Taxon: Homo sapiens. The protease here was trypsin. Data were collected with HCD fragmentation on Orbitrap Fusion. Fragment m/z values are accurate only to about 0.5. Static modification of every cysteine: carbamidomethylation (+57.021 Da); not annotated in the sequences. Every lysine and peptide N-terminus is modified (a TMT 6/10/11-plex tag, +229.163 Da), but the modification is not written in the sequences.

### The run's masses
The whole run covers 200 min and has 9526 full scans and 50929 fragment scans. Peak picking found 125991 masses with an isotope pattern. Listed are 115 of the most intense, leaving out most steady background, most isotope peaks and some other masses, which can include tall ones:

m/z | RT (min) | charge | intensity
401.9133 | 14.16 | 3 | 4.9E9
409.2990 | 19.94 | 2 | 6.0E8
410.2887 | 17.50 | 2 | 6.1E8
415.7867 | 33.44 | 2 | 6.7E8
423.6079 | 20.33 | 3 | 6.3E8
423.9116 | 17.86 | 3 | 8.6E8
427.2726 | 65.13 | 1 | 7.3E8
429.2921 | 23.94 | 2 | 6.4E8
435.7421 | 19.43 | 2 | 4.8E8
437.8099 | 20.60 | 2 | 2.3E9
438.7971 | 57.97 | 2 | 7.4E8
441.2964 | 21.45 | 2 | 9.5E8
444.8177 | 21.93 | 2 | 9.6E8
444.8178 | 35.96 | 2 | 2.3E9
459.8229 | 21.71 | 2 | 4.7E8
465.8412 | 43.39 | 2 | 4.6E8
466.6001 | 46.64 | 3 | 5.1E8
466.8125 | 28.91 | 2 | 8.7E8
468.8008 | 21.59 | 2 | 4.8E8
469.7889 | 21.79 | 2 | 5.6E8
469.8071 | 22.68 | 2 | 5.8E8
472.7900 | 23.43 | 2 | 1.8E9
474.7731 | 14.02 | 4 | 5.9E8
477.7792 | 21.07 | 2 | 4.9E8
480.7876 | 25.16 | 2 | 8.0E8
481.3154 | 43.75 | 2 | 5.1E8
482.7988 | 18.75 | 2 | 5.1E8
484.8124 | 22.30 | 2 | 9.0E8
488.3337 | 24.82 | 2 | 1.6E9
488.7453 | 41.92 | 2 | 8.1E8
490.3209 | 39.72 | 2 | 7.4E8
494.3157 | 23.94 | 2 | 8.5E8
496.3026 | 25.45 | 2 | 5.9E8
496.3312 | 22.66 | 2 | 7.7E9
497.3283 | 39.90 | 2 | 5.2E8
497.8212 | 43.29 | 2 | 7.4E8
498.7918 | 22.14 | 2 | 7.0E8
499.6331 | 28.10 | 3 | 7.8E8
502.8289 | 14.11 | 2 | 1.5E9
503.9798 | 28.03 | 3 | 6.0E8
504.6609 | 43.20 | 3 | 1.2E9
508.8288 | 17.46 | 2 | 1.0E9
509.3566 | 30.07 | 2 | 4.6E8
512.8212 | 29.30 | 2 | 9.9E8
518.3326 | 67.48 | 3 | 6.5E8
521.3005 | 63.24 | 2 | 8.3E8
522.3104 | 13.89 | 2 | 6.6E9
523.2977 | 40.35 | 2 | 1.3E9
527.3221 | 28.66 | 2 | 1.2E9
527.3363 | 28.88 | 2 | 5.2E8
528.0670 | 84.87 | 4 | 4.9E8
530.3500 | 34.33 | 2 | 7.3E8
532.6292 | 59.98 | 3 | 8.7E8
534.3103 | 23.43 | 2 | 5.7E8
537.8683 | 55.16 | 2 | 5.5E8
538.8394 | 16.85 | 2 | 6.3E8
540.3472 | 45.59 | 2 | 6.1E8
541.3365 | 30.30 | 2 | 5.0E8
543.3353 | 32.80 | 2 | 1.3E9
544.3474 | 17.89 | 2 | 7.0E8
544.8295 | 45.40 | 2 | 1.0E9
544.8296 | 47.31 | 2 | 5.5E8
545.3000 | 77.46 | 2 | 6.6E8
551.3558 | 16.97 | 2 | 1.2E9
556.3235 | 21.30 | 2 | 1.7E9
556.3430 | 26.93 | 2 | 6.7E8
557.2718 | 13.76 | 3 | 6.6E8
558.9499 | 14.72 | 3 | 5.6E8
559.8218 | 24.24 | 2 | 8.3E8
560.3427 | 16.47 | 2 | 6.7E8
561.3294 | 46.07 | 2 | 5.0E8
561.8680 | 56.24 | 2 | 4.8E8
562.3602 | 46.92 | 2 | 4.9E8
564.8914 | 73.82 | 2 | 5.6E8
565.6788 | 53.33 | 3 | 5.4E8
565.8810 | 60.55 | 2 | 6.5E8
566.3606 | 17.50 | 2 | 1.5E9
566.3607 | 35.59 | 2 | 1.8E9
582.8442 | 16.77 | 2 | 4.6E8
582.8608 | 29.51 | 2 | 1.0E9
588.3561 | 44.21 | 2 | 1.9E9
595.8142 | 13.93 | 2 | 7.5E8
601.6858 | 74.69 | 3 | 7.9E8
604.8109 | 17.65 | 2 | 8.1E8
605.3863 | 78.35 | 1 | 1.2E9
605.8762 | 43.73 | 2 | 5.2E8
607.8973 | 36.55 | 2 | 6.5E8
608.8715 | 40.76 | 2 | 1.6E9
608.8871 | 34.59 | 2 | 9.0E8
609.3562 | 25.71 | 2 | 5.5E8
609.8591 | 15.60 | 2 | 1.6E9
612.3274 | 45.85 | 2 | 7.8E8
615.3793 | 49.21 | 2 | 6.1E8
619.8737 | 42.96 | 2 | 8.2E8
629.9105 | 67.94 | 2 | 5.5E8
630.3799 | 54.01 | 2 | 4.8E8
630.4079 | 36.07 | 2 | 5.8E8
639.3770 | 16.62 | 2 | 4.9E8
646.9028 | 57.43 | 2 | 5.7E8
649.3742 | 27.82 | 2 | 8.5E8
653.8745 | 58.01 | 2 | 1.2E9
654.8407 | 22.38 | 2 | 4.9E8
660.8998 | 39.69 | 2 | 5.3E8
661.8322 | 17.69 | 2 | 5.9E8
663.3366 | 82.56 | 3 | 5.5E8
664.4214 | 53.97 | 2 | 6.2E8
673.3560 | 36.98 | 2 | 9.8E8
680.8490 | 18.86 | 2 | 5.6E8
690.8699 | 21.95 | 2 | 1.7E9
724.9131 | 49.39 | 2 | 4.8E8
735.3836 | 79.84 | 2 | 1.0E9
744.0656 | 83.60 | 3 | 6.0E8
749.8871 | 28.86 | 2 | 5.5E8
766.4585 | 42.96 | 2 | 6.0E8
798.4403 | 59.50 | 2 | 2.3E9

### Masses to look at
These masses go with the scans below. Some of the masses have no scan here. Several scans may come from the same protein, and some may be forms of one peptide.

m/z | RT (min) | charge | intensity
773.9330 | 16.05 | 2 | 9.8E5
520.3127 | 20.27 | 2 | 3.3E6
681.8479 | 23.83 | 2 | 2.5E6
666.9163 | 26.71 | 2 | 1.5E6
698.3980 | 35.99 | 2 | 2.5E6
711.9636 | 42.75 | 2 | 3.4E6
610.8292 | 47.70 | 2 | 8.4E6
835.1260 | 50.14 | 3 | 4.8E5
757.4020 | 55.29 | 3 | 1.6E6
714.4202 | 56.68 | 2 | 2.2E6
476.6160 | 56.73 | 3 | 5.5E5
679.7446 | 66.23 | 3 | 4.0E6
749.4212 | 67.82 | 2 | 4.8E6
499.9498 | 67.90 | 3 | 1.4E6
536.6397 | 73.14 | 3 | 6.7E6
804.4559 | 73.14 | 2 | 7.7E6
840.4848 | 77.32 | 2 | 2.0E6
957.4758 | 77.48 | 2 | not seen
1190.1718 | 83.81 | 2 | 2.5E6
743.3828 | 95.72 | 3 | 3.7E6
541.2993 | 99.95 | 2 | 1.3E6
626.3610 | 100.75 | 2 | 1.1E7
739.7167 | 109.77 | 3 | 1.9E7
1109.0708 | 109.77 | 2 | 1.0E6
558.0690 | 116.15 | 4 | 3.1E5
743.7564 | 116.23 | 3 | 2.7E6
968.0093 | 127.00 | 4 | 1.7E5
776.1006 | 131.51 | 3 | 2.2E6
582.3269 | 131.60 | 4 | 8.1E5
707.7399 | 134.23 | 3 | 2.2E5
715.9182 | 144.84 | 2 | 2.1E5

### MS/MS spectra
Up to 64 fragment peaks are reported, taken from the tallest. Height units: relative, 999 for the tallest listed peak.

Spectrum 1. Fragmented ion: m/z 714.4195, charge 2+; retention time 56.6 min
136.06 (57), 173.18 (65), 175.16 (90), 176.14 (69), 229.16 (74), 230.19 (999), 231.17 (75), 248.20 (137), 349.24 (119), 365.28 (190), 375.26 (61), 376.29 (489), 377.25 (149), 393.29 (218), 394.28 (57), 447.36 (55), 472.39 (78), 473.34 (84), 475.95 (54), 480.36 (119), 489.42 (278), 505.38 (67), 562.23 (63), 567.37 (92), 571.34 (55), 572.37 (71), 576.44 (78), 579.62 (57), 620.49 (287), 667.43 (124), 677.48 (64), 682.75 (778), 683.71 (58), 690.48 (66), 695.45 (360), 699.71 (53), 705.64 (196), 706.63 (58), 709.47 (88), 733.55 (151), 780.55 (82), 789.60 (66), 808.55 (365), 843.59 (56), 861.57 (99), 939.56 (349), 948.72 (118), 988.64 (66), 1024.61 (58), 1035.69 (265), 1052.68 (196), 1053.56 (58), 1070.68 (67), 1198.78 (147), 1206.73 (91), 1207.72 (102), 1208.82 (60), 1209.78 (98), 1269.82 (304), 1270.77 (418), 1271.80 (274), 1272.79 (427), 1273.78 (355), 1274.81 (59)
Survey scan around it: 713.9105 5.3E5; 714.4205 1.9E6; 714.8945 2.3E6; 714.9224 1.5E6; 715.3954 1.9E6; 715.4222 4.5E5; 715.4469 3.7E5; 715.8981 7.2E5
Peak annotations:
376.29: y1
808.55: b5
695.45: b4
939.56: b6
620.49: y3
489.42: y2
1035.69: y7
393.29: b1
705.64: prec-H2O^2+
1052.68: b7
365.28: a1
733.55: y4
377.25: y1 isotope
667.43: a4
480.36: b2
948.72: y6
861.57: y5
567.37: b3
780.55: a5
472.39: y2-NH3
677.48: b4-H2O
1053.56: b7 isotope
1024.61: a7
136.06: Imm-Y
394.28: b1 isotope
843.59: y5-H2O
Best candidate: YSSQIMLK (99%)
From: Zinc finger protein 800 (ZNF800, Q2TB10)

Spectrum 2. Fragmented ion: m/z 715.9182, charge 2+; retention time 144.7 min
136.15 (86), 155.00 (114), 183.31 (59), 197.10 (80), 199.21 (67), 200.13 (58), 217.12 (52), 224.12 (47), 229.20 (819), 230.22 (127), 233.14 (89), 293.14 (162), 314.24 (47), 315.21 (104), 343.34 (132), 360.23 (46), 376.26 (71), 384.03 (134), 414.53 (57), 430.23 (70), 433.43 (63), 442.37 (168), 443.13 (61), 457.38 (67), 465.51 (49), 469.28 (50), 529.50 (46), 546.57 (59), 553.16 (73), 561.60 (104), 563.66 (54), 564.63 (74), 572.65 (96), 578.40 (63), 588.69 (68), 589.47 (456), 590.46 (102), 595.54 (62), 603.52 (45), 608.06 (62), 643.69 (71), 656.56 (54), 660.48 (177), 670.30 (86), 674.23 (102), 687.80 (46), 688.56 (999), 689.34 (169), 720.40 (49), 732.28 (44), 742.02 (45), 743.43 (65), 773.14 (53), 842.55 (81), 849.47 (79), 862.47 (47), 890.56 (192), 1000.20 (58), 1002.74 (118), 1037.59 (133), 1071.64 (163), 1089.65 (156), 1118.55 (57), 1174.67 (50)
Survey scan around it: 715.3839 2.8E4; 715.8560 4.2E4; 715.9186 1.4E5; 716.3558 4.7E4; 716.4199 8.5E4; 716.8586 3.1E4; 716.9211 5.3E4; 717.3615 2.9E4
Peak annotations:
688.56: b4
229.20: y2
589.47: b3 or y5
660.48: a4
442.37: b2
1071.64: b8-H2O
1089.65: b8
343.34: b1
1002.74: b7
561.60: a3
315.21: a1
842.55: y8
743.43: y7
414.53: a2
Best candidate: IVFVPGCSIPL (95%); else IVFVPCGSIPL (5%)
The peaks leave doubt about the order of one residue pair.
From: Arginine--tRNA ligase, cytoplasmic (RARS1, P54136)

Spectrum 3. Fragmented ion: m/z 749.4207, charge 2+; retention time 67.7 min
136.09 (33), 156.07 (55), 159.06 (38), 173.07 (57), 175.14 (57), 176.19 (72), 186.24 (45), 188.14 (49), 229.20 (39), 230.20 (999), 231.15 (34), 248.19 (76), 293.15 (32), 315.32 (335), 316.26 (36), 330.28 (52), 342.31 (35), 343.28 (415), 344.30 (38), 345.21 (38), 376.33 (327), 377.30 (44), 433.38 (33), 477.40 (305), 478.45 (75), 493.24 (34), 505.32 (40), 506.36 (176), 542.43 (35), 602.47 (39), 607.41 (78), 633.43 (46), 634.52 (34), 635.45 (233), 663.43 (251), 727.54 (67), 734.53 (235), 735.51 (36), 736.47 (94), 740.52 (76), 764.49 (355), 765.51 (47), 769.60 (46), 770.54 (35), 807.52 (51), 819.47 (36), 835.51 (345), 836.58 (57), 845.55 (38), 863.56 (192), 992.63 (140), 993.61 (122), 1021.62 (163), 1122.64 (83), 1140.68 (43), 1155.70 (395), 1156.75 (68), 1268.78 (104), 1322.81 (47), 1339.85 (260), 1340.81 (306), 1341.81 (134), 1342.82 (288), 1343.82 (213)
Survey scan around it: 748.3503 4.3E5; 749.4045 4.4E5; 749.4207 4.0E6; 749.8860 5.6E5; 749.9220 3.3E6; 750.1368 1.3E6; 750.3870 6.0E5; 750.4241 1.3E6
Peak annotations:
343.28: b1
1155.70: y7
764.49: b4
835.51: b5
315.32: a1
376.33: y1
477.40: y2
663.43: y3
734.53: y4
635.45: b3
863.56: y5
506.36: b2
1021.62: b6
992.63: y6
736.47: a4
1122.64: b7
607.41: a3
740.52: prec-H2O^2+
1156.75: y7 isotope
836.58: b5 isotope
807.52: a5
765.51: b4 isotope
377.30: y1 isotope
159.06: Imm-W
845.55: y5-H2O
735.51: y4 isotope
136.09: Imm-Y
Best candidate: IYEEAWTK (99%)
From: N-alpha-acetyltransferase 15, NatA auxiliary subunit (NAA15, Q9BXJ9)

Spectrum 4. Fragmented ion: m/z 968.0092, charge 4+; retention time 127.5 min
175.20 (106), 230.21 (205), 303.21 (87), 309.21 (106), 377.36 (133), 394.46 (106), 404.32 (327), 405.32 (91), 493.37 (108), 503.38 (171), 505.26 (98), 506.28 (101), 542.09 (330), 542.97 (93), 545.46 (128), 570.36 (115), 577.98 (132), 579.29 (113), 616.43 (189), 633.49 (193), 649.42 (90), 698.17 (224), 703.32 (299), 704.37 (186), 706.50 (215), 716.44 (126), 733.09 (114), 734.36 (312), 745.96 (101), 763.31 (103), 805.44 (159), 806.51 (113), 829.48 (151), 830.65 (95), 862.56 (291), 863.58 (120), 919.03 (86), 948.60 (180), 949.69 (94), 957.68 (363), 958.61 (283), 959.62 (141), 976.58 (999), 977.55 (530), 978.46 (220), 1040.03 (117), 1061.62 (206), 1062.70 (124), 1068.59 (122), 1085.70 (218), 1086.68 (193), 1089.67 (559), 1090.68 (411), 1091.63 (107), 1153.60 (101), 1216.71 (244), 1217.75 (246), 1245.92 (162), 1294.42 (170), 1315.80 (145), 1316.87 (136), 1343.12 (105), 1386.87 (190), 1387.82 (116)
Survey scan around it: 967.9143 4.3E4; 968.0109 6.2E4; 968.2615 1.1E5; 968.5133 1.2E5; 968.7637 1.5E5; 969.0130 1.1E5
Peak annotations:
976.58: b9
1089.67: b10
977.55: b9 isotope
1090.68: b10 isotope
957.68: y9
404.32: y3
734.36: b6
862.56: b8
1216.71: y11
1085.70: y10
706.50: a6
633.49: b5
1386.87: y13
616.43: y5
948.60: a9
503.38: y4
805.44: b7
829.48: y7
1315.80: y12
1316.87: y12 isotope
377.36: b1
716.44: b6-H2O
863.58: b8 isotope
1387.82: y13 isotope
175.20: y1
505.26: b3
830.65: y7 isotope
405.32: y3 isotope
303.21: y2
Best candidate: FGAGATAGNIPPPPPGCPPNAAQLAVMQGANVLVTQR (99%)
From: DAZ-associated protein 2 (DAZAP2, Q15038)

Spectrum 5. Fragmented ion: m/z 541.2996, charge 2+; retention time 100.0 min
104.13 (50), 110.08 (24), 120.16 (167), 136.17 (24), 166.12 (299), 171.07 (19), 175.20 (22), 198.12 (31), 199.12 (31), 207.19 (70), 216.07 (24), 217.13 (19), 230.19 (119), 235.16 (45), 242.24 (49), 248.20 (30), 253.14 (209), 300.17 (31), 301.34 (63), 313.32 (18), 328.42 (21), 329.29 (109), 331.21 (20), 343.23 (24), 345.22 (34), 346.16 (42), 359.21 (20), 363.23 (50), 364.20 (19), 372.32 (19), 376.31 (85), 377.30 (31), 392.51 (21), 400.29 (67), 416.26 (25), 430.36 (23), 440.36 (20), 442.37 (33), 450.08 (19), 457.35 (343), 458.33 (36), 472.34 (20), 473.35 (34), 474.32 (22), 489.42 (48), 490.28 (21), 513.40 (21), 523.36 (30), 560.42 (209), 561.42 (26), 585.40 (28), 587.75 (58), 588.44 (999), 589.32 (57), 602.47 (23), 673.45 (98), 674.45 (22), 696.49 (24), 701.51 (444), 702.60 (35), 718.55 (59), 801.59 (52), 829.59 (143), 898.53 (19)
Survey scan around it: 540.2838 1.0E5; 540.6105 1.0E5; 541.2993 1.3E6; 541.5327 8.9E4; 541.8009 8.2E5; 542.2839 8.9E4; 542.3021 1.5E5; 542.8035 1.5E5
Peak annotations:
588.44: b4
701.51: b5
457.35: b3
166.12: y1
253.14: y2
560.42: a4
120.16: Imm-F
829.59: b6
329.29: b1
673.45: a5
400.29: b2
301.34: a1
589.32: b4 isotope
104.13: Imm-M
363.23: y3-H2O
235.16: y2-H2O
458.33: b3 isotope
702.60: b5 isotope
372.32: a2
898.53: b7-H2O
Best candidate: VAGMLQSF (99%)
From: NADH-ubiquinone oxidoreductase 75 kDa subunit, mitochondrial (NDUFS1, P28331)

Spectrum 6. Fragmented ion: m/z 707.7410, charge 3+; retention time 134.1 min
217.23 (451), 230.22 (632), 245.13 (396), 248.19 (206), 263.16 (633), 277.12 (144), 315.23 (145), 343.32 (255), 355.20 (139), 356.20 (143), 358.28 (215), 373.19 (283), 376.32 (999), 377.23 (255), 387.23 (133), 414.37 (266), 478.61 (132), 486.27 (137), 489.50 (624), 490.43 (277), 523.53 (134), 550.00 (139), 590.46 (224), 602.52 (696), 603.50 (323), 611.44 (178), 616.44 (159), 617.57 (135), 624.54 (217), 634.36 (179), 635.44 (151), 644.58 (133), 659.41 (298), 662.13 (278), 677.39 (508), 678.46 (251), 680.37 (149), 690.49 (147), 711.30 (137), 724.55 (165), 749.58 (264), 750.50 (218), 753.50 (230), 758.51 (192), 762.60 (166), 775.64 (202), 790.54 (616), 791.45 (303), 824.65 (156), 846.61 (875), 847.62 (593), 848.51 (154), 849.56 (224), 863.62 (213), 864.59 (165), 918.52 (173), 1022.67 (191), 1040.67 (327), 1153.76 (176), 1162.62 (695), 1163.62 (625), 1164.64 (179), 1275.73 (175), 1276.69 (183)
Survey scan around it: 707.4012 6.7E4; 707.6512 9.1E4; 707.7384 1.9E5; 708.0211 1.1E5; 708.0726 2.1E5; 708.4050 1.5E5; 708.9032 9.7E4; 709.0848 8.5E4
Peak annotations:
376.32: y1
846.61: y5
602.52: y3
1162.62: b8
1163.62: b8 isotope
489.50: y2
790.54: b5
847.62: y5 isotope
677.39: b4
603.50: y3 isotope
791.45: b5 isotope
659.41: b4-H2O
490.43: y2 isotope
749.58: y4
343.32: b1
377.23: y1 isotope
678.46: b4 isotope
590.46: b3
358.28: y1-H2O
1275.73: b9
918.52: b6
315.23: a1
Best candidate: ISCSIQEDLPFLLK (99%)
From: Protocadherin beta-8 (PCDHB8, Q9UN66) (or a close relative)

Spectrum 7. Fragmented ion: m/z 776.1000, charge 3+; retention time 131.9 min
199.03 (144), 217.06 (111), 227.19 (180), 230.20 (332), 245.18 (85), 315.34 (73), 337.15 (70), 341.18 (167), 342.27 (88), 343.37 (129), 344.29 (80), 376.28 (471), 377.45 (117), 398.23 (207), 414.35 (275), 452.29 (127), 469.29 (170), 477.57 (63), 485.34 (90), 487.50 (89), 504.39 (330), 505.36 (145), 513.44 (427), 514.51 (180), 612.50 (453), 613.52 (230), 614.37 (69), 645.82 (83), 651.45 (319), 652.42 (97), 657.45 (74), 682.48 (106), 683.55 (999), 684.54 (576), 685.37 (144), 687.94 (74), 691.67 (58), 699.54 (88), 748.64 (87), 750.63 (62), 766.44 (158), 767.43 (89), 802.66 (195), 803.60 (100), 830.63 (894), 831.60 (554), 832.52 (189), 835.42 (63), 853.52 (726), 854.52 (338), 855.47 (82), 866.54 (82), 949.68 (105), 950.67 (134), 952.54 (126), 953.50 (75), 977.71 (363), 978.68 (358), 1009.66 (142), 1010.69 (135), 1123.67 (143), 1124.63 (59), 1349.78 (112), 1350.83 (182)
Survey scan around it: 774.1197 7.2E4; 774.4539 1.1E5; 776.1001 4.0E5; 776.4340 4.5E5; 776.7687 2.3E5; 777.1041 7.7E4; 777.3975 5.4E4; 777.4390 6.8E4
Peak annotations:
683.55: b5
830.63: b6
853.52: y5
684.54: b5 isotope
831.60: b6 isotope
376.28: y1
612.50: b4
513.44: b3
977.71: b7
854.52: y5 isotope
504.39: y2
651.45: y3
414.35: b2
613.52: b4 isotope
514.51: b3 isotope
766.44: y4
505.36: y2 isotope
1123.67: y8
1009.66: y7
343.37: b1
952.54: y6
377.45: y1 isotope
1349.78: y10
949.68: a7
652.42: y3 isotope
485.34: a3
767.43: y4 isotope
953.50: y6 isotope
687.94: b11^2+
315.34: a1
835.42: y5-H2O
1124.63: y8 isotope
Best candidate: IAVVAFFPENGVSDFQK (99%)
From: Threonine synthase-like 1 (THNSL1, Q8IYQ7)

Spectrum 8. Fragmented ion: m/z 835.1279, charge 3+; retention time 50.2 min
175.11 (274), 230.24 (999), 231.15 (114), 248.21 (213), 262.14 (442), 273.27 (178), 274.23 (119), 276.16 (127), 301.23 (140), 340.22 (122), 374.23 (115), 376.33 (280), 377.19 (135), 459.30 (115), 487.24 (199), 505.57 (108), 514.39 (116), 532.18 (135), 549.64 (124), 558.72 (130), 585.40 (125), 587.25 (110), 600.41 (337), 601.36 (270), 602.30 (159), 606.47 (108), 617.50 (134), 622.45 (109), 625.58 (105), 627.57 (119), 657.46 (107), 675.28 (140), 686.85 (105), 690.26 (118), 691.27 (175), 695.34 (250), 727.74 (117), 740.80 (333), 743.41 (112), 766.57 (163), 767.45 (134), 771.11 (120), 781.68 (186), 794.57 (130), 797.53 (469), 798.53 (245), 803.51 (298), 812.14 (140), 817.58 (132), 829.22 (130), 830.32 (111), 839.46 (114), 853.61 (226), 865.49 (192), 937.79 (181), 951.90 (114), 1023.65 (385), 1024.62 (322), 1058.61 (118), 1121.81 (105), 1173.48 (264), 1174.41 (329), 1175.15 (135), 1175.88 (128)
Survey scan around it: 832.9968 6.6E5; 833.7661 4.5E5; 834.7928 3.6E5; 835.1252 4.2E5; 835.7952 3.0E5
Peak annotations:
797.53: y7
262.14: y2
1023.65: y9
740.80: b10^2+
175.11: y1
601.36: y5
695.34: b5
798.53: y7 isotope
853.61: b12^2+
487.24: y4-NH3
865.49: b7
273.27: a1
691.27: y10^2+
301.23: b1
374.23: y3-NH3
Best candidate: ASGSYAVQEKPEPVPLESR at M+1 (99%)
From: Nucleus accumbens-associated protein 2 (NACC2, Q96BF6)

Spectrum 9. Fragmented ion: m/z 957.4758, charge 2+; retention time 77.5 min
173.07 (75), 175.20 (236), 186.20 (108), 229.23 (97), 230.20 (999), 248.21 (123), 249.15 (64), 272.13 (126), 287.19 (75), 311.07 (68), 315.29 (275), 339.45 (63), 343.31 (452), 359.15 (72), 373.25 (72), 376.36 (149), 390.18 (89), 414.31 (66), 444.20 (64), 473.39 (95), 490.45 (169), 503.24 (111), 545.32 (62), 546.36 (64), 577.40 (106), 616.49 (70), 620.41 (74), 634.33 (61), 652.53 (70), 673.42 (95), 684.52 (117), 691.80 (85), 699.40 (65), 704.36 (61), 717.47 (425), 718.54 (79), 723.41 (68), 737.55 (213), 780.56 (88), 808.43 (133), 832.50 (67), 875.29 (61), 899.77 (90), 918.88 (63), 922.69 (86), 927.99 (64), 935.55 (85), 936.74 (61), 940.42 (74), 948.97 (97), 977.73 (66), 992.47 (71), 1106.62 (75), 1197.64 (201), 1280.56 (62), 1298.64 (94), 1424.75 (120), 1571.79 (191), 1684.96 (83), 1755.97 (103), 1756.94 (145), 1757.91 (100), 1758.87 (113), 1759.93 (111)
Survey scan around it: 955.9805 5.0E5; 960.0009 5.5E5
Peak annotations:
343.31: b1
717.47: y6
315.29: a1
175.20: y1
737.55: b4
1197.64: b8
1571.79: y13
490.45: b2
808.43: b5
272.13: y2-NH3
1424.75: y12
503.24: y4
577.40: b3
473.39: b2-NH3
1298.64: b9
390.18: y3
780.56: a5
922.69: b6
718.54: y6 isotope
1106.62: y9
373.25: y3-NH3
992.47: y8
616.49: y5
832.50: y7
699.40: y6-H2O
1280.56: b9-H2O
Best candidate: LFSCANCDTILTNR (99%)
From: Protein yippee-like 5 (YPEL5, P62699)

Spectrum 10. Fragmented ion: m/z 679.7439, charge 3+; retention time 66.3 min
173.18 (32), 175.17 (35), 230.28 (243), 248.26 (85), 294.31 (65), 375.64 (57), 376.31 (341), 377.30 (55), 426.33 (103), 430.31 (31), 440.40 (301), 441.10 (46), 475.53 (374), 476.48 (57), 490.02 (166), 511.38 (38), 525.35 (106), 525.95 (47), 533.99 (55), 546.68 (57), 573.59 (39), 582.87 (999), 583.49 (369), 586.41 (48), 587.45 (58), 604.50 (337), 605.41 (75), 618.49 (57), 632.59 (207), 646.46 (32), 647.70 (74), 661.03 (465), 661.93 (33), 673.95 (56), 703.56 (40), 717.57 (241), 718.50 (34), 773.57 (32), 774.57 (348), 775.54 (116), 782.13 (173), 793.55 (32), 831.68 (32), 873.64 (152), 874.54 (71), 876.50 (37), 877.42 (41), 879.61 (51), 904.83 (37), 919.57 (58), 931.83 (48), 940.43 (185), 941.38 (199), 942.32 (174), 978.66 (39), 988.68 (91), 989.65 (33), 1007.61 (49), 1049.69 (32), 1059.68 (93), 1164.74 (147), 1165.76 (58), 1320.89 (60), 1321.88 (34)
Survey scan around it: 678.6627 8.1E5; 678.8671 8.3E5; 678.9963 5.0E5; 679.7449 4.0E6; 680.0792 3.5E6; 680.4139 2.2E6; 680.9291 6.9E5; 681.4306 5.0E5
Peak annotations:
582.87: b6^2+
661.03: b8^2+
475.53: y2
774.57: y5
376.31: y1
604.50: y3
440.40: b3^2+
717.57: y4
632.59: b7^2+
782.13: b10^2+
490.02: b4^2+
873.64: y6
1164.74: b6
775.54: y5 isotope
525.35: b5^2+
1059.68: y8
988.68: y7
605.41: y3 isotope
874.54: y6 isotope
294.31: b1^2+
1320.89: b8
1165.76: b6 isotope
476.48: y2 isotope
377.30: y1 isotope
879.61: b3
586.41: y3-H2O
978.66: b4
718.50: y4 isotope
1321.88: b8 isotope
989.65: y7 isotope
831.68: b11^2+
1049.69: b5
Best candidate: KYEVADVGIEVK (99%)
From: Zinc finger protein 800 (ZNF800, Q2TB10)

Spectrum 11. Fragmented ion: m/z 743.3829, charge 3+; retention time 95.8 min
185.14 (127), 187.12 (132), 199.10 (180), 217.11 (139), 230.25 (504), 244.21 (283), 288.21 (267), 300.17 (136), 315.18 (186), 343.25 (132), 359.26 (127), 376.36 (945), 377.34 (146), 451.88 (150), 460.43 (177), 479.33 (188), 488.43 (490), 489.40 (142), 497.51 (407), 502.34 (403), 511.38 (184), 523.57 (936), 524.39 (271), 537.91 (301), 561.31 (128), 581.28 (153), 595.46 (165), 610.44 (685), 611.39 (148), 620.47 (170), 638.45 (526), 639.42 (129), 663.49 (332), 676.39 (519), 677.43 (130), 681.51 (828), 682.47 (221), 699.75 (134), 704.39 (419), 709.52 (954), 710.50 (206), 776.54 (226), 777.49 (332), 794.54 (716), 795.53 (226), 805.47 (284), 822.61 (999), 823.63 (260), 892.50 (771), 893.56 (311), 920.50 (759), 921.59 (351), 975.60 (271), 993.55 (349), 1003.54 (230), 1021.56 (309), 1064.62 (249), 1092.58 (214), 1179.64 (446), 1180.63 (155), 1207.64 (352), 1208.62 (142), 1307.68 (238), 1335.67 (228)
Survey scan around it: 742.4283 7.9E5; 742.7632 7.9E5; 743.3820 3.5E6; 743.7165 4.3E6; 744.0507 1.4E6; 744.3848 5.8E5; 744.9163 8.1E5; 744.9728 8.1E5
Peak annotations: no ion series assigned
Best candidate: not identified

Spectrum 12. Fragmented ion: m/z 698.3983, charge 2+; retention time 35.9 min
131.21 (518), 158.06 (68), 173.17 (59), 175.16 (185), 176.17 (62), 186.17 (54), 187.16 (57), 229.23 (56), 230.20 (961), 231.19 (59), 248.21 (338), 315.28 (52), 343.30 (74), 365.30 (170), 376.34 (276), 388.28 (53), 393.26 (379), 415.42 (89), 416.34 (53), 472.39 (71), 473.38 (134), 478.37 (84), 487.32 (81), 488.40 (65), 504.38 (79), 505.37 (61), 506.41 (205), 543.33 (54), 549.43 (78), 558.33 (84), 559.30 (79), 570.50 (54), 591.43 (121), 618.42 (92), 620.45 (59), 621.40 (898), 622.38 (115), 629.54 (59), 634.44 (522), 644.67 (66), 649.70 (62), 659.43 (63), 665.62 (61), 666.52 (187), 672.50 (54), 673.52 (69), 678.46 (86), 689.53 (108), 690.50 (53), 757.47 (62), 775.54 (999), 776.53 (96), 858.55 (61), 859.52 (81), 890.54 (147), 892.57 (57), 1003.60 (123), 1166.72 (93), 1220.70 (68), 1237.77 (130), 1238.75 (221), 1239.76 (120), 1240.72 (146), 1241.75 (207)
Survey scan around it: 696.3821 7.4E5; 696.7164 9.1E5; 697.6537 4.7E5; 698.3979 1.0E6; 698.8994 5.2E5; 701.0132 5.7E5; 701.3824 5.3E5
Peak annotations:
775.54: y5
621.40: b3
393.26: b1
376.34: y1
506.41: b2
365.30: a1
890.54: y6
1003.60: y7
591.43: y3
622.38: b3 isotope
689.53: prec-H2O^2+
776.53: y5 isotope
678.46: y4
478.37: a2
487.32: y2-NH3
504.38: y2
757.47: y5-H2O
892.57: b6
388.28: y5^2+
Best candidate: YLDPSSQK (99%)
From: N-alpha-acetyltransferase 15, NatA auxiliary subunit (NAA15, Q9BXJ9)

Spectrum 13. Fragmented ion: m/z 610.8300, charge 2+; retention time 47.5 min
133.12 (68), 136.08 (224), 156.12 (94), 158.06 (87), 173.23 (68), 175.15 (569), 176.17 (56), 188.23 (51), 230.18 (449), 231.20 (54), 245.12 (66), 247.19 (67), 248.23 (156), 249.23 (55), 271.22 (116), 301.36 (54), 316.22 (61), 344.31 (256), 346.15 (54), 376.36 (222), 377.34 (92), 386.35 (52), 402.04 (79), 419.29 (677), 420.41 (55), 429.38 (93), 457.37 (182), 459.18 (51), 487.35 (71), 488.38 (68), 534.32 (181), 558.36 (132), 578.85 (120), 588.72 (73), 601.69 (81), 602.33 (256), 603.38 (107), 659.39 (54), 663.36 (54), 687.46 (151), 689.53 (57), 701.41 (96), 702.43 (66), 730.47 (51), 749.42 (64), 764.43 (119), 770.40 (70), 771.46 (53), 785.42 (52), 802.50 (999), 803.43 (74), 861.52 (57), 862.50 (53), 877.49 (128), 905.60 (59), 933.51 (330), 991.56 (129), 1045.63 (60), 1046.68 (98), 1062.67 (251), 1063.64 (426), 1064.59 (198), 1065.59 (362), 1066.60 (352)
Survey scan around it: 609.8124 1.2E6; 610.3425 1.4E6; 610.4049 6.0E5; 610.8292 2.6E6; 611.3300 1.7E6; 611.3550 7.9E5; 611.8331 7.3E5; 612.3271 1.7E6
Peak annotations:
802.50: b5
419.29: y3
175.15: y1
933.51: b6
344.31: b1
457.37: b2
534.32: y4
687.46: b4
558.36: b3
877.49: y7
764.43: y6
271.22: y2-NH3
1046.68: b7
429.38: a2
158.06: y1-NH3
601.69: prec-H2O^2+
803.43: b5 isotope
316.22: a1
905.60: a6
420.41: y3 isotope
663.36: y5
785.42: b5-NH3
Best candidate: NITEDMLR (99%)
From: RNA-binding protein 39 (RBM39, Q14498) (or a close relative)

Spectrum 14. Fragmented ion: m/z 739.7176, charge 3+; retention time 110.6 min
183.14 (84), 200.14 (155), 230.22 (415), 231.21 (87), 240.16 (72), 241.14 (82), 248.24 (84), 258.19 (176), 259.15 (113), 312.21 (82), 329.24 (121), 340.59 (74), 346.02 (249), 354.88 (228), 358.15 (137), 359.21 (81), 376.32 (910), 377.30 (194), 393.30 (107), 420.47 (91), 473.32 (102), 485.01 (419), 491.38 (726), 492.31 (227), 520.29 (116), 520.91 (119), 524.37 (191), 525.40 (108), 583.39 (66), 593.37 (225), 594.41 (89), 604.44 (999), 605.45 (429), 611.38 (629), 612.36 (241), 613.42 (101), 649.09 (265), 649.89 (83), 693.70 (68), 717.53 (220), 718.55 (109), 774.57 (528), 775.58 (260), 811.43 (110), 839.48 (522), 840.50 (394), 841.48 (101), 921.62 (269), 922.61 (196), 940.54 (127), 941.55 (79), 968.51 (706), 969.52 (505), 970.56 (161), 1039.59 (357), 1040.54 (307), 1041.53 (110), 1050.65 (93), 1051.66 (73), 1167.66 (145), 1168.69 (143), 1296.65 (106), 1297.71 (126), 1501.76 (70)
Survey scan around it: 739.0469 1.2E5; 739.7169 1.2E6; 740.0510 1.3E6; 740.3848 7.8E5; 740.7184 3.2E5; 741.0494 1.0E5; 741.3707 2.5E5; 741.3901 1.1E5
Peak annotations:
604.44: y3
376.32: y1
491.38: y2
968.51: b6
611.38: b3
774.57: y5
839.48: b5
969.52: b6 isotope
605.45: y3 isotope
485.01: b6^2+
1039.59: b7
921.62: y6
649.09: b9^2+
775.58: y5 isotope
612.36: b3 isotope
354.88: b4^2+
492.31: y2 isotope
593.37: b3-H2O
717.53: y4
922.61: y6 isotope
377.30: y1 isotope
524.37: b2
1167.66: b8
940.54: a6
520.29: b7^2+
811.43: a5
718.55: y4 isotope
393.30: b1
1296.65: b9
473.32: y2-H2O
1050.65: y7
420.47: b5^2+
594.41: b3-H2O isotope
1051.66: y7 isotope
583.39: a3
Best candidate: YMSPMEAQEFGILDK (99%)
From: ATP-dependent Clp protease proteolytic subunit, mitochondrial (CLPP, Q16740)

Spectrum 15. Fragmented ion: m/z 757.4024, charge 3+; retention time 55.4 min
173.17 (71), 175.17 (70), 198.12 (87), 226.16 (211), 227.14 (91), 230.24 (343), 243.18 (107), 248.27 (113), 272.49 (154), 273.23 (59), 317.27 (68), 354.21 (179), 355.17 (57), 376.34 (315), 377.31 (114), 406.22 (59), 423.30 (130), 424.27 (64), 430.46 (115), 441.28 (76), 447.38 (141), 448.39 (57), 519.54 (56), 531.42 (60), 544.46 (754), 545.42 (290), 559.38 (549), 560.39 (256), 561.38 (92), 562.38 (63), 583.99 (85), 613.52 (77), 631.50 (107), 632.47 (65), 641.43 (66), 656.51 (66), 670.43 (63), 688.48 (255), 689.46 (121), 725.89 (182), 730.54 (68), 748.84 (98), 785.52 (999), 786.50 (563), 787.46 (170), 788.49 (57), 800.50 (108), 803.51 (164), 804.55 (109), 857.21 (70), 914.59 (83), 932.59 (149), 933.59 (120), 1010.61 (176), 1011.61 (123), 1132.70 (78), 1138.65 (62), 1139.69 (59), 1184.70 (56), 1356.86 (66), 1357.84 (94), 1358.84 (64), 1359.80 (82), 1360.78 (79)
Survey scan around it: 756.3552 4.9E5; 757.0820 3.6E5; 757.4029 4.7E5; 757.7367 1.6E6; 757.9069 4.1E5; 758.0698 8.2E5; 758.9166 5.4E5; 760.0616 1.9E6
Peak annotations:
785.52: b5
544.46: y3
786.50: b5 isotope
559.38: b3
376.34: y1
545.42: y3 isotope
560.39: b3 isotope
688.48: y5
1010.61: b7
803.51: y6
932.59: y7
447.38: y2
1011.61: b7 isotope
689.46: y5 isotope
377.31: y1 isotope
804.55: y6 isotope
631.50: y4
914.59: y7-H2O
1132.70: y9
317.27: b1
656.51: b4
1138.65: b8
531.42: a3
448.39: y2 isotope
Best candidate: SLEPEPQQSLEDGSPAK (99%)
From: Protein HID1 (HID1, Q8IV36)

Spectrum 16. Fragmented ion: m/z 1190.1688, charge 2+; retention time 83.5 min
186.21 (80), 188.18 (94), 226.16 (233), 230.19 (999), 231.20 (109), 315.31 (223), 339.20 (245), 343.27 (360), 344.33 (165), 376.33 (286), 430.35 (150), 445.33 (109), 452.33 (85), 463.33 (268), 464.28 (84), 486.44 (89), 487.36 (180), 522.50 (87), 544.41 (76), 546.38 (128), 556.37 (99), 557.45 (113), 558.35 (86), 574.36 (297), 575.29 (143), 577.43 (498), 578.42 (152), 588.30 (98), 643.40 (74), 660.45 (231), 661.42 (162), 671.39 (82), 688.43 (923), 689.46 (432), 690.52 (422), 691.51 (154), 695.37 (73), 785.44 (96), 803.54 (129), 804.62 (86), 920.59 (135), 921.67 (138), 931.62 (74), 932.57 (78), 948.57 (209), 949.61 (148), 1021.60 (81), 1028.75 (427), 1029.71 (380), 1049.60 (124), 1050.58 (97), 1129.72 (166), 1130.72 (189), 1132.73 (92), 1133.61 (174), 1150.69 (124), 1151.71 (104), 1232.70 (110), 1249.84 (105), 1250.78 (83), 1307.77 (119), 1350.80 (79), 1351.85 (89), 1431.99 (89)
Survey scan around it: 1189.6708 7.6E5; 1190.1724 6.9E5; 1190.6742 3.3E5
Peak annotations:
688.43: b5
577.43: y3
689.46: b5 isotope
1028.75: y7
690.52: y4
343.27: b1
574.36: b4
376.33: y1
463.33: y2
660.45: a5
315.31: a1
948.57: b7
487.36: b3
1133.61: b9-NH3
1129.72: y8
691.51: y4 isotope
578.42: y3 isotope
430.35: b2
949.61: b7 isotope
575.29: b4 isotope
920.59: a7
803.54: y5
546.38: a4
1150.69: b9
1049.60: b8
1232.70: b10-NH3
445.33: y2-H2O
1249.84: b10
1151.71: b9 isotope
556.37: b4-H2O
1050.58: b8 isotope
785.44: b6
1132.73: b9-H2O
804.62: y5 isotope
464.28: y2 isotope
1250.78: b10 isotope
671.39: b5-NH3
1021.60: a8
1350.80: b11
Best candidate: LSGSNPYTTVTPQIINSK at M+1 (80%); else LSGSNPYTTVTPQ[Deamidated]IINSK (5%)
The extra dalton could be deamidation or an isotope peak.
From: Alpha-actinin-4 (ACTN4, O43707)

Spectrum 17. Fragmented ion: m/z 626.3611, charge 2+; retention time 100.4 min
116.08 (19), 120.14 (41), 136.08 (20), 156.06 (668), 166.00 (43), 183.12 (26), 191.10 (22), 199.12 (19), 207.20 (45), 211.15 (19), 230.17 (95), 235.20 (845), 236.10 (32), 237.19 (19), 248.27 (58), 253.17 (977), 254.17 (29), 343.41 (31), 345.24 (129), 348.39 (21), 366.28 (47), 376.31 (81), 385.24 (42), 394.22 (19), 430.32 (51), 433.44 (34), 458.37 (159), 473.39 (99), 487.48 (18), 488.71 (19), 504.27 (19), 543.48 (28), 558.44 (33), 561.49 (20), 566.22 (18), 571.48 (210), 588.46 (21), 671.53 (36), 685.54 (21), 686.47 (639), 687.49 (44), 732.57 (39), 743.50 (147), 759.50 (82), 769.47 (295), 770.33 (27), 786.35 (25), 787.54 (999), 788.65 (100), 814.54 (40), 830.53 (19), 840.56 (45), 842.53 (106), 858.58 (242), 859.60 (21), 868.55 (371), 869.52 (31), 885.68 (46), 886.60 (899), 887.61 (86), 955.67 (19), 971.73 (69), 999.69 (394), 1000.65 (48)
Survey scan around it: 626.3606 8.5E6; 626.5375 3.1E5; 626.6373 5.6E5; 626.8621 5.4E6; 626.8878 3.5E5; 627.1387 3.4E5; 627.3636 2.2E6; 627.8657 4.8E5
Peak annotations:
787.54: b5
253.17: y2
886.60: b6
235.20: y2-H2O
156.06: y1
686.47: b4
999.69: b7
868.55: b6-H2O
769.47: b5-H2O
858.58: a6
571.48: b3
458.37: b2
345.24: b1
788.65: b5 isotope
887.61: b6 isotope
759.50: a5
971.73: a7
430.32: a2
1000.65: b7 isotope
366.28: y3
687.49: b4 isotope
869.52: b6-H2O isotope
543.48: a3
770.33: b5-H2O isotope
Best candidate: DLLDTVLPH (99%)
From: Cullin-associated NEDD8-dissociated protein 1 (CAND1, Q86VP6)

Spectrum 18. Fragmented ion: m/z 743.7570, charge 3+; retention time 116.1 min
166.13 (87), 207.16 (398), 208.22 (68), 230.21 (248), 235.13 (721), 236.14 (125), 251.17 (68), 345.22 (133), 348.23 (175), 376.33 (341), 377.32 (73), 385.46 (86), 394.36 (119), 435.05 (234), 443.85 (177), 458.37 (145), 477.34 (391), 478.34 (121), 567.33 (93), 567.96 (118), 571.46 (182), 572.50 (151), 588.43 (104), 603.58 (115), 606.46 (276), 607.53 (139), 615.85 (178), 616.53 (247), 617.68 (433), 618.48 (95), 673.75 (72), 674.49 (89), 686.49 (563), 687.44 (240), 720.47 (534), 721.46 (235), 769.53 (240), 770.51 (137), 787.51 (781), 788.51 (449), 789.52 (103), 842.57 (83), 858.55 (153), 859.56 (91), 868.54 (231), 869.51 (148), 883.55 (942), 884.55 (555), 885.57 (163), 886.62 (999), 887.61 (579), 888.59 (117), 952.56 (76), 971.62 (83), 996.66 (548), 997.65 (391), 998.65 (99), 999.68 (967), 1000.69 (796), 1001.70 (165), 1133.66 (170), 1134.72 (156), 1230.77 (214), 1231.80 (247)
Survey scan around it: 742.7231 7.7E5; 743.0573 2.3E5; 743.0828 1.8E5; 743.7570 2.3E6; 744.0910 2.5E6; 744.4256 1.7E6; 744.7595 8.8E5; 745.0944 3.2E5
Compared with scan 17, the neutral mass is about 977.54 Da heavier. The peaks in common include that scan's b1, b2, b3, b4, b5 and b7. Moved by the same mass: scan 17's y1 to 1133.66 (y7 here), y2 to 1230.77 (y8 here).
Peak annotations:
886.62: b6 or y13^2+
999.68: b7
883.55: y5
787.51: b5
686.49: b4
884.55: y5 isotope
996.66: y6
720.47: y4
788.51: b5 isotope
617.68: b9^2+
477.34: y2
997.65: y6 isotope
376.33: y1
606.46: y3
687.44: b4 isotope
769.53: b5-H2O
721.46: y4 isotope
1230.77: y8
571.46: b3
615.85: y8^2+
1133.66: y7
858.55: a6
458.37: b2
607.53: y3 isotope
770.51: b5-H2O isotope
345.22: b1
478.34: y2 isotope
588.43: y3-H2O
567.33: y7^2+
377.32: y1 isotope
673.75: b10^2+
Best candidate: DLLDTVLPHLYNETK (99%)
From: Cullin-associated NEDD8-dissociated protein 1 (CAND1, Q86VP6)

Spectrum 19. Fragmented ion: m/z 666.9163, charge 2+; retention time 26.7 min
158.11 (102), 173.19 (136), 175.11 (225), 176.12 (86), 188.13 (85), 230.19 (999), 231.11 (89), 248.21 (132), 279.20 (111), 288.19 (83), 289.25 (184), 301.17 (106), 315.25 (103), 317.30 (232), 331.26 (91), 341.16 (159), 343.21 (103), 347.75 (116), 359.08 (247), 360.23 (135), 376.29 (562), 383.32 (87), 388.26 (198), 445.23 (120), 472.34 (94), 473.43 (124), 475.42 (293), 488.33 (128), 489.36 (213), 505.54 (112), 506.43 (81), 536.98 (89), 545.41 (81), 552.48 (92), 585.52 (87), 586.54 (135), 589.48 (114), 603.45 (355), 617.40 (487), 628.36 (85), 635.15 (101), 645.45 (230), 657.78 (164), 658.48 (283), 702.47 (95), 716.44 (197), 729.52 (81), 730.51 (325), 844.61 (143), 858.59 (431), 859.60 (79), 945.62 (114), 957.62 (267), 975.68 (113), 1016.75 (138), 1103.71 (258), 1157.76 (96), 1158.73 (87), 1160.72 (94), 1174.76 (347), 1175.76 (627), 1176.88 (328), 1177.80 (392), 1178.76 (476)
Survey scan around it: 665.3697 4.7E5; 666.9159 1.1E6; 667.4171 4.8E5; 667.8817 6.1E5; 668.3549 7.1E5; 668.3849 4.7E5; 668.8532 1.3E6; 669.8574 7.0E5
Peak annotations:
376.29: y1
617.40: b4
858.59: b6
603.45: y3
730.51: b5
475.42: y2
957.62: b7
359.08: y4^2+
317.30: b1
489.36: b3
388.26: b2
716.44: y4
289.25: a1
844.61: y5
1016.75: y7
473.43: y6^2+
945.62: y6
702.47: a5
585.52: y3-H2O
859.60: b6 isotope
Best candidate: SATQIQVK (99%)
From: Spectrin alpha chain, non-erythrocytic 1 (SPTAN1, Q13813)

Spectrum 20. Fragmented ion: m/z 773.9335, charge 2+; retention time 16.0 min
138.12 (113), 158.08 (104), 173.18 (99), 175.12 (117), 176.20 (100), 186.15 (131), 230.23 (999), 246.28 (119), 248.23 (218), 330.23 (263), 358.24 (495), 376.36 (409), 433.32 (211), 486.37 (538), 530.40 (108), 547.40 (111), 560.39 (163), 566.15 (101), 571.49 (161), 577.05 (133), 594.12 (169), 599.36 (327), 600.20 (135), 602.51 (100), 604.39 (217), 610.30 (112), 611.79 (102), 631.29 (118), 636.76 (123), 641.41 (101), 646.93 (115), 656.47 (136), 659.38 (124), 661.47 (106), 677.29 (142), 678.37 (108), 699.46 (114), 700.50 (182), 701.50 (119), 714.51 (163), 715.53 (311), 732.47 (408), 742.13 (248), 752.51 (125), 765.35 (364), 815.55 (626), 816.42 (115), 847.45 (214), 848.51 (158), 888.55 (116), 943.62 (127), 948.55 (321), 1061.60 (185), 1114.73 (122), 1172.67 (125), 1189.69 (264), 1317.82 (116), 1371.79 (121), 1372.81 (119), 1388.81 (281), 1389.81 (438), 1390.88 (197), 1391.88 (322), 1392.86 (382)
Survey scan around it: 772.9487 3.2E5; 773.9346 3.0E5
Peak annotations:
815.55: b5
486.37: b2
358.24: b1
376.36: y1
732.47: y5
765.35: prec-H2O^2+
599.36: b3
948.55: y7
1189.69: y9
330.23: a1
604.39: y4
847.45: y6
433.32: y2
1061.60: y8
700.50: b4
714.51: y5-H2O
571.49: a3
600.20: b3 isotope
943.62: b6
1172.67: y9-NH3
1114.73: b8
816.42: b5 isotope
547.40: y3
530.40: y3-NH3
Best candidate: QQLTDQGNGK (99%)
From: Cytoskeleton-associated protein 2-like (CKAP2L, Q8IYA6)

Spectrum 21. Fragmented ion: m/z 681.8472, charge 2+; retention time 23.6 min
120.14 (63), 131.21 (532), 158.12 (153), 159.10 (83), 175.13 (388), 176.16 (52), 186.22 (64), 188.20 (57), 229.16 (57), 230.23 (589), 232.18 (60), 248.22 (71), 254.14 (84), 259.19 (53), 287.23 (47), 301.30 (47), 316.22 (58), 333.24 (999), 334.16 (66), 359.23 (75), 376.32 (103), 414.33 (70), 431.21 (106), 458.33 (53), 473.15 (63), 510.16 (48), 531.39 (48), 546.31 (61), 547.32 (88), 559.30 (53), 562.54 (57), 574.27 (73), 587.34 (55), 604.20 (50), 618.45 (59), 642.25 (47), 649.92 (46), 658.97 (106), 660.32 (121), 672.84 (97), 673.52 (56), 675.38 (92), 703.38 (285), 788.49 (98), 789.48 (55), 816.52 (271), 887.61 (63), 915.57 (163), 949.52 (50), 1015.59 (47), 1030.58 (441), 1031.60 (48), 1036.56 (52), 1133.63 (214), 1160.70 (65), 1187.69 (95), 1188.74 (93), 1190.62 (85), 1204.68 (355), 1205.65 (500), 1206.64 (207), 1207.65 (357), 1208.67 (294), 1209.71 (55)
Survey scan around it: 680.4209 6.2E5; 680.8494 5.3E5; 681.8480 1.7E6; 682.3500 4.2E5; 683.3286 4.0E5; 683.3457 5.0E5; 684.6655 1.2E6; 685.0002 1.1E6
Peak annotations:
333.24: y3
1030.58: b7
175.13: y1
703.38: b4
816.52: b5
915.57: b6
158.12: y1-NH3
660.32: y6
431.21: y4-NH3
788.49: a5
672.84: prec-H2O^2+
675.38: a4
547.32: y5
574.27: b3
414.33: b2
1160.70: a9
887.61: a6
546.31: a3
316.22: y3-NH3
259.19: y2-NH3
1036.56: y9
949.52: y8
1031.60: b7 isotope
Best candidate: PSCEIVDGTR (99%)
From: Golgi-specific brefeldin A-resistance guanine nucleotide exchange factor 1 (GBF1, Q92538)

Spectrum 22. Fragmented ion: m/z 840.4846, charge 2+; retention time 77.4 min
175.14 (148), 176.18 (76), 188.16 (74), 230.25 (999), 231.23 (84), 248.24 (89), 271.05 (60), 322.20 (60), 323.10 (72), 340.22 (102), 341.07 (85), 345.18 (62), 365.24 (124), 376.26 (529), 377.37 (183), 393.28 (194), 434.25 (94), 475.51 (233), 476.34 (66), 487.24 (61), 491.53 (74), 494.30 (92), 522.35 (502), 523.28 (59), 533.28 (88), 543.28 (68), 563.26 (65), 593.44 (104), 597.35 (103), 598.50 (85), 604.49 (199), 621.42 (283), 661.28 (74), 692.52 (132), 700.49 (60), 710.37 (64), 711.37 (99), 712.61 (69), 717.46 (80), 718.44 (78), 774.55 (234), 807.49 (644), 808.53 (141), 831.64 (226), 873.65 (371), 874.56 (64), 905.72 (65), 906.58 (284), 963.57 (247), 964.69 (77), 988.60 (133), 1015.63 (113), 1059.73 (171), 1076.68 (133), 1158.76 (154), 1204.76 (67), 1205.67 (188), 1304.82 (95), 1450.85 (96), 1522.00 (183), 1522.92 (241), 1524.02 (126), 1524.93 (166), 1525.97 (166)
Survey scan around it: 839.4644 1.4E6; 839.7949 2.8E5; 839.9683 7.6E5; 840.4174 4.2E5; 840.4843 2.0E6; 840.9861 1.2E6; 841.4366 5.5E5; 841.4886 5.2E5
Against scan 10, the neutral mass is about 357.26 Da lighter. Shared peaks include scan 10's y1, y2, y3, y4, y5, y6, y7 and y8. Shifted by that mass: that scan's b3 to 522.35 (b2 here), b4 to 621.42 (b3 here), b5 to 692.52 (b4 here), b6 to 807.49 (b5 here), b8 to 963.57 (b7 here).
Peak annotations:
807.49: b5
376.26: y1
522.35: b2
873.65: y6
906.58: b6
621.42: b3
963.57: b7
774.55: y5
475.51: y2
831.64: prec-H2O^2+
604.49: y3
393.28: b1
1205.67: b9
377.37: y1 isotope
1059.73: y8
1158.76: y9
808.53: b5 isotope
988.60: y7
1076.68: b8
692.52: b4
365.24: a1
593.44: a3
1304.82: b10
494.30: a2
717.46: y4
964.69: b7 isotope
476.34: y2 isotope
874.56: y6 isotope
700.49: y4-NH3
523.28: b2 isotope
Best candidate: YEVADVGIEVK (99%)
From: Zinc finger protein 800 (ZNF800, Q2TB10)

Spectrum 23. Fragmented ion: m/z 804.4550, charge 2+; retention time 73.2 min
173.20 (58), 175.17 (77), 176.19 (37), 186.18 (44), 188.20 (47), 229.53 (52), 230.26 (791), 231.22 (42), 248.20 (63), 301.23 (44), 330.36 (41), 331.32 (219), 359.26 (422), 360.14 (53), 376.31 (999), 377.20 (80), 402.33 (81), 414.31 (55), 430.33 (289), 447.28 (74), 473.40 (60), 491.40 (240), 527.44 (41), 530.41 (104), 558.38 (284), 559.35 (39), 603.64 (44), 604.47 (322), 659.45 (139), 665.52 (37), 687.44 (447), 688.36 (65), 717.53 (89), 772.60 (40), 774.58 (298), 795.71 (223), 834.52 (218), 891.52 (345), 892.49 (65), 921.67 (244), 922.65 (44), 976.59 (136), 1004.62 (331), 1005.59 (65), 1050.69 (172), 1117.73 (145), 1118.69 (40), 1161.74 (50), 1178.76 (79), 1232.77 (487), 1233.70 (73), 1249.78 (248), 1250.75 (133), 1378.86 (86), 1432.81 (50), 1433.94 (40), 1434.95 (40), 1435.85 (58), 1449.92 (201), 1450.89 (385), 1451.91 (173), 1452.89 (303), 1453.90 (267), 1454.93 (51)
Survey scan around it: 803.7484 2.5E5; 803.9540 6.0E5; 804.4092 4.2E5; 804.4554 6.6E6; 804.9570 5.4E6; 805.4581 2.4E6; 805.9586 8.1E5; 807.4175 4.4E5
Compared with scan 14, the neutral mass is about 609.24 Da lighter. Recurring here: that scan's y1, y2, y3, y4, y5, y6 and y7. Shifted by that mass: scan 14's b6 to 359.26 (b1 here), b7 to 430.33 (b2 here), b8 to 558.38 (b3 here), b9 to 687.44 (b4 here).
Peak annotations:
376.31: y1
1232.77: b9
687.44: b4
359.26: b1
891.52: b6
1004.62: b7
604.47: y3
774.58: y5
430.33: b2
558.38: b3
1249.78: y9
921.67: y6
491.40: y2
795.71: prec-H2O^2+
331.32: a1
834.52: b5
1050.69: y7
1117.73: b8
659.45: a4
976.59: a7
1250.75: y9 isotope
530.41: a3
717.53: y4
402.33: a2
377.20: y1 isotope
1178.76: y8
1233.70: b9 isotope
688.36: b4 isotope
1005.59: b7 isotope
892.49: b6 isotope
473.40: y2-H2O
360.14: b1 isotope
1161.74: y8-NH3
922.65: y6 isotope
1118.69: b8 isotope
559.35: b3 isotope
Best candidate: EAQEFGILDK (99%)
From: ATP-dependent Clp protease proteolytic subunit, mitochondrial (CLPP, Q16740)

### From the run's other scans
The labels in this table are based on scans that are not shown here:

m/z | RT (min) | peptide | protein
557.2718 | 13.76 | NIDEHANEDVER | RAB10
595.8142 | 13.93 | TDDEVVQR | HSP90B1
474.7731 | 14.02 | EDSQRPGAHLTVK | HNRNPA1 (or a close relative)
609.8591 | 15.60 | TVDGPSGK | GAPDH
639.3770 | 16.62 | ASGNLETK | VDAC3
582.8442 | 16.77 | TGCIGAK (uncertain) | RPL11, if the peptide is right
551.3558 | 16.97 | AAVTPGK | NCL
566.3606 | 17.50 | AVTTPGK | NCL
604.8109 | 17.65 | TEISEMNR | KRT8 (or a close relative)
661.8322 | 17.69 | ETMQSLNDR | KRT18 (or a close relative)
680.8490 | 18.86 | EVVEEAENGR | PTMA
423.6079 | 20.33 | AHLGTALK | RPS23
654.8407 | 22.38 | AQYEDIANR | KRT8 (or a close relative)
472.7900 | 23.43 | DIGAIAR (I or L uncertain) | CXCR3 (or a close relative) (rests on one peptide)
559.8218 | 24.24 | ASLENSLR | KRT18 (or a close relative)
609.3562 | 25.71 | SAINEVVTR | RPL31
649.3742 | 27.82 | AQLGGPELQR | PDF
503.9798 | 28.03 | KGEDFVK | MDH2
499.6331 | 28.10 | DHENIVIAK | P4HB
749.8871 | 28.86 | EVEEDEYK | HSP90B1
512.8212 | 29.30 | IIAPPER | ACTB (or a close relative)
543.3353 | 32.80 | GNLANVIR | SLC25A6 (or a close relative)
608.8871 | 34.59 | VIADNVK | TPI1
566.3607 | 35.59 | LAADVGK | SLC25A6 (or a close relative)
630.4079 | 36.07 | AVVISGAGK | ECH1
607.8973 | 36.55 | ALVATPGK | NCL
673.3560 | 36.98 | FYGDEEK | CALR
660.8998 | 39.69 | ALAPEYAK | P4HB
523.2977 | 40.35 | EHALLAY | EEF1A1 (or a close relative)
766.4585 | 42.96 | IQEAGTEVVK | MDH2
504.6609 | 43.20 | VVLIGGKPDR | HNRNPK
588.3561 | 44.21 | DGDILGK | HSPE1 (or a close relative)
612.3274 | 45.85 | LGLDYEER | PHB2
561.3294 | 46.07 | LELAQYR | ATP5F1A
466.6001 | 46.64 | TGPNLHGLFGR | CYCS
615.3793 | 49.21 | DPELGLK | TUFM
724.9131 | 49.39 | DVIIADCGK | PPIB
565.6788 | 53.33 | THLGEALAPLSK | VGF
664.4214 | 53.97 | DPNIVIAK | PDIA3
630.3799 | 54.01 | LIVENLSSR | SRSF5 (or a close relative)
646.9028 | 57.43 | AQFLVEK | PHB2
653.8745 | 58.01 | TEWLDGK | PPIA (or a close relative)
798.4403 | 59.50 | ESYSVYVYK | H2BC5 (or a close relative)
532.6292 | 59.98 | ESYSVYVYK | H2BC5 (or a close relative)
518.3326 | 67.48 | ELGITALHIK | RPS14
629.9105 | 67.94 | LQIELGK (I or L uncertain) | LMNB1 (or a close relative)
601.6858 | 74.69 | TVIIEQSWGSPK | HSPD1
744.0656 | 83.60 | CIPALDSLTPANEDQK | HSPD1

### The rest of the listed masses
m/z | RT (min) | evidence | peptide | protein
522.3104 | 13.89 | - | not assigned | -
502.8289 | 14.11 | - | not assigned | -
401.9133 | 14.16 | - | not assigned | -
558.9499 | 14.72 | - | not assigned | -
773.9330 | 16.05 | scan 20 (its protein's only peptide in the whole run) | QQLTDQGNGK | CKAP2L (rests on one peptide)
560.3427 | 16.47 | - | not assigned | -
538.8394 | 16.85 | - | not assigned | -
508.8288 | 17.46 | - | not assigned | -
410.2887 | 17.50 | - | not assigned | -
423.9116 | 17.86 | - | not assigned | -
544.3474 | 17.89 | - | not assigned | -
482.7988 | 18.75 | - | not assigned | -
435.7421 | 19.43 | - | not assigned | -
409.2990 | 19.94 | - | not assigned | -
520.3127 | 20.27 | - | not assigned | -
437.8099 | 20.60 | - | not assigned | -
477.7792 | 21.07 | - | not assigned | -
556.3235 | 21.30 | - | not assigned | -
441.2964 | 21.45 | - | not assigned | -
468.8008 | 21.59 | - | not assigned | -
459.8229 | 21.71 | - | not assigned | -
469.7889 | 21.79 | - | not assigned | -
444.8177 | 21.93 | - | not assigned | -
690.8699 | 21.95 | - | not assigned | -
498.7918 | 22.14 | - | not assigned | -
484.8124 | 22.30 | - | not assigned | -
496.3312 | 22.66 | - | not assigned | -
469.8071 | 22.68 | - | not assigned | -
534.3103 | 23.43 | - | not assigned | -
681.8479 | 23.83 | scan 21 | PSCEIVDGTR | GBF1
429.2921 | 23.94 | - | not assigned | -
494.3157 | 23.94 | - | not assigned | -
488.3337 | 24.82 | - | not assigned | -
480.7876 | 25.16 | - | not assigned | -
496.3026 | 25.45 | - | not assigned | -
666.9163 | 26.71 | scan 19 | SATQIQVK | SPTAN1
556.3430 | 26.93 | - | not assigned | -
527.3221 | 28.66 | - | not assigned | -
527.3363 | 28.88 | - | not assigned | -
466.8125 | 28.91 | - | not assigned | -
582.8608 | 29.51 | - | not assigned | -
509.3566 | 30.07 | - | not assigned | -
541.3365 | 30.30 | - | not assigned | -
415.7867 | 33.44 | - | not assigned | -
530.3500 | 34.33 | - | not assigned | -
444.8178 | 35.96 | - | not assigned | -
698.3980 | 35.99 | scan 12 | YLDPSSQK | NAA15
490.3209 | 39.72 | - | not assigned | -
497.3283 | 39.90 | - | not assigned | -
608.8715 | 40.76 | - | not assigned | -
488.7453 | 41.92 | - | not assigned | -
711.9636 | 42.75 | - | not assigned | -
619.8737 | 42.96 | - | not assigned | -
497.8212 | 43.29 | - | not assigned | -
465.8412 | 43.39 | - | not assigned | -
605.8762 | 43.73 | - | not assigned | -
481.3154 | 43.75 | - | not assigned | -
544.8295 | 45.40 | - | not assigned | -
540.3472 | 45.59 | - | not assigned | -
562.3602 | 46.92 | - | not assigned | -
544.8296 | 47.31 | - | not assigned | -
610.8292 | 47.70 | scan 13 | NITEDMLR | RBM39 (or a close relative)
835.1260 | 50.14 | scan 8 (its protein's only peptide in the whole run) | ASGSYAVQEKPEPVPLESR at M+1 | NACC2 (rests on one peptide)
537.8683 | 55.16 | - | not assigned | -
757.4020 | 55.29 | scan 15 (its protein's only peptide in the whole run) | SLEPEPQQSLEDGSPAK | HID1 (rests on one peptide)
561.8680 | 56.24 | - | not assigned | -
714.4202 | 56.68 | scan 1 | YSSQIMLK | ZNF800
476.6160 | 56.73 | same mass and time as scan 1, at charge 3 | YSSQIMLK | ZNF800
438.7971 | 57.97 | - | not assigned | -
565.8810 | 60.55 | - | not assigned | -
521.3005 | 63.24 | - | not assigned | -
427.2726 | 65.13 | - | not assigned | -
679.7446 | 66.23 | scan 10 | KYEVADVGIEVK | ZNF800
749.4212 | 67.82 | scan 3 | IYEEAWTK | NAA15
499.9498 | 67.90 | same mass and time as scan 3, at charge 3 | IYEEAWTK | NAA15
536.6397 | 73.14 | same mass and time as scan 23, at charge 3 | EAQEFGILDK | CLPP
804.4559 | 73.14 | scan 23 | EAQEFGILDK | CLPP
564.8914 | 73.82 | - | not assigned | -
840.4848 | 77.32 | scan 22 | YEVADVGIEVK | ZNF800
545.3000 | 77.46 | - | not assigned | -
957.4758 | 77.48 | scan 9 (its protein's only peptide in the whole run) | LFSCANCDTILTNR | YPEL5 (rests on one peptide)
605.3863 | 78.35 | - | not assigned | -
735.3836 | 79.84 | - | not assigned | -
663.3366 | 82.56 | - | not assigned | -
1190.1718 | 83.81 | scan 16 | LSGSNPYTTVTPQIINSK at M+1 (uncertain) | ACTN4
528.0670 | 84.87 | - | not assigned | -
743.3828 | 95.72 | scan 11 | not assigned | -
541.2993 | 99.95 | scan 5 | VAGMLQSF | NDUFS1
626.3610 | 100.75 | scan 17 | DLLDTVLPH | CAND1
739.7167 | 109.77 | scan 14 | YMSPMEAQEFGILDK | CLPP
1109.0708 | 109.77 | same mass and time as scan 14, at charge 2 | YMSPMEAQEFGILDK | CLPP
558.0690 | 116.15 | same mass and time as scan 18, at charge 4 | DLLDTVLPHLYNETK | CAND1
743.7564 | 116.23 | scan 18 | DLLDTVLPHLYNETK | CAND1
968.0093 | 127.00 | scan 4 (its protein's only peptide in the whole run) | FGAGATAGNIPPPPPGCPPNAAQLAVMQGANVLVTQR | DAZAP2 (rests on one peptide)
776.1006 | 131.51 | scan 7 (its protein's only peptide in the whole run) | IAVVAFFPENGVSDFQK | THNSL1 (rests on one peptide)
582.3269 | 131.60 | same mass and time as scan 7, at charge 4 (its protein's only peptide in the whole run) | IAVVAFFPENGVSDFQK | THNSL1 (rests on one peptide)
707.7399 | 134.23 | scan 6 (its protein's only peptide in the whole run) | ISCSIQEDLPFLLK | PCDHB8 (or a close relative) (rests on one peptide)
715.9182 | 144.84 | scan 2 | IVFVPGCSIPL | RARS1

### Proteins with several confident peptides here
- Scans 1, 10 and 22: 3 peptides of Zinc finger protein 800 (ZNF800, Q2TB10). These scans cover residues 368-375 and 599-610 of its 664 residues.
- Scans 3 and 12: 2 peptides of N-alpha-acetyltransferase 15, NatA auxiliary subunit (NAA15, Q9BXJ9). These scans cover residues 279-286 and 774-781 of its 866 residues.
- Scans 14 and 23: 2 peptides of ATP-dependent Clp protease proteolytic subunit, mitochondrial (CLPP, Q16740). These scans cover residues 229-243 of its 277 residues.
- Scans 17 and 18: 2 peptides of Cullin-associated NEDD8-dissociated protein 1 (CAND1, Q86VP6). These scans cover residues 1043-1057 of its 1230 residues.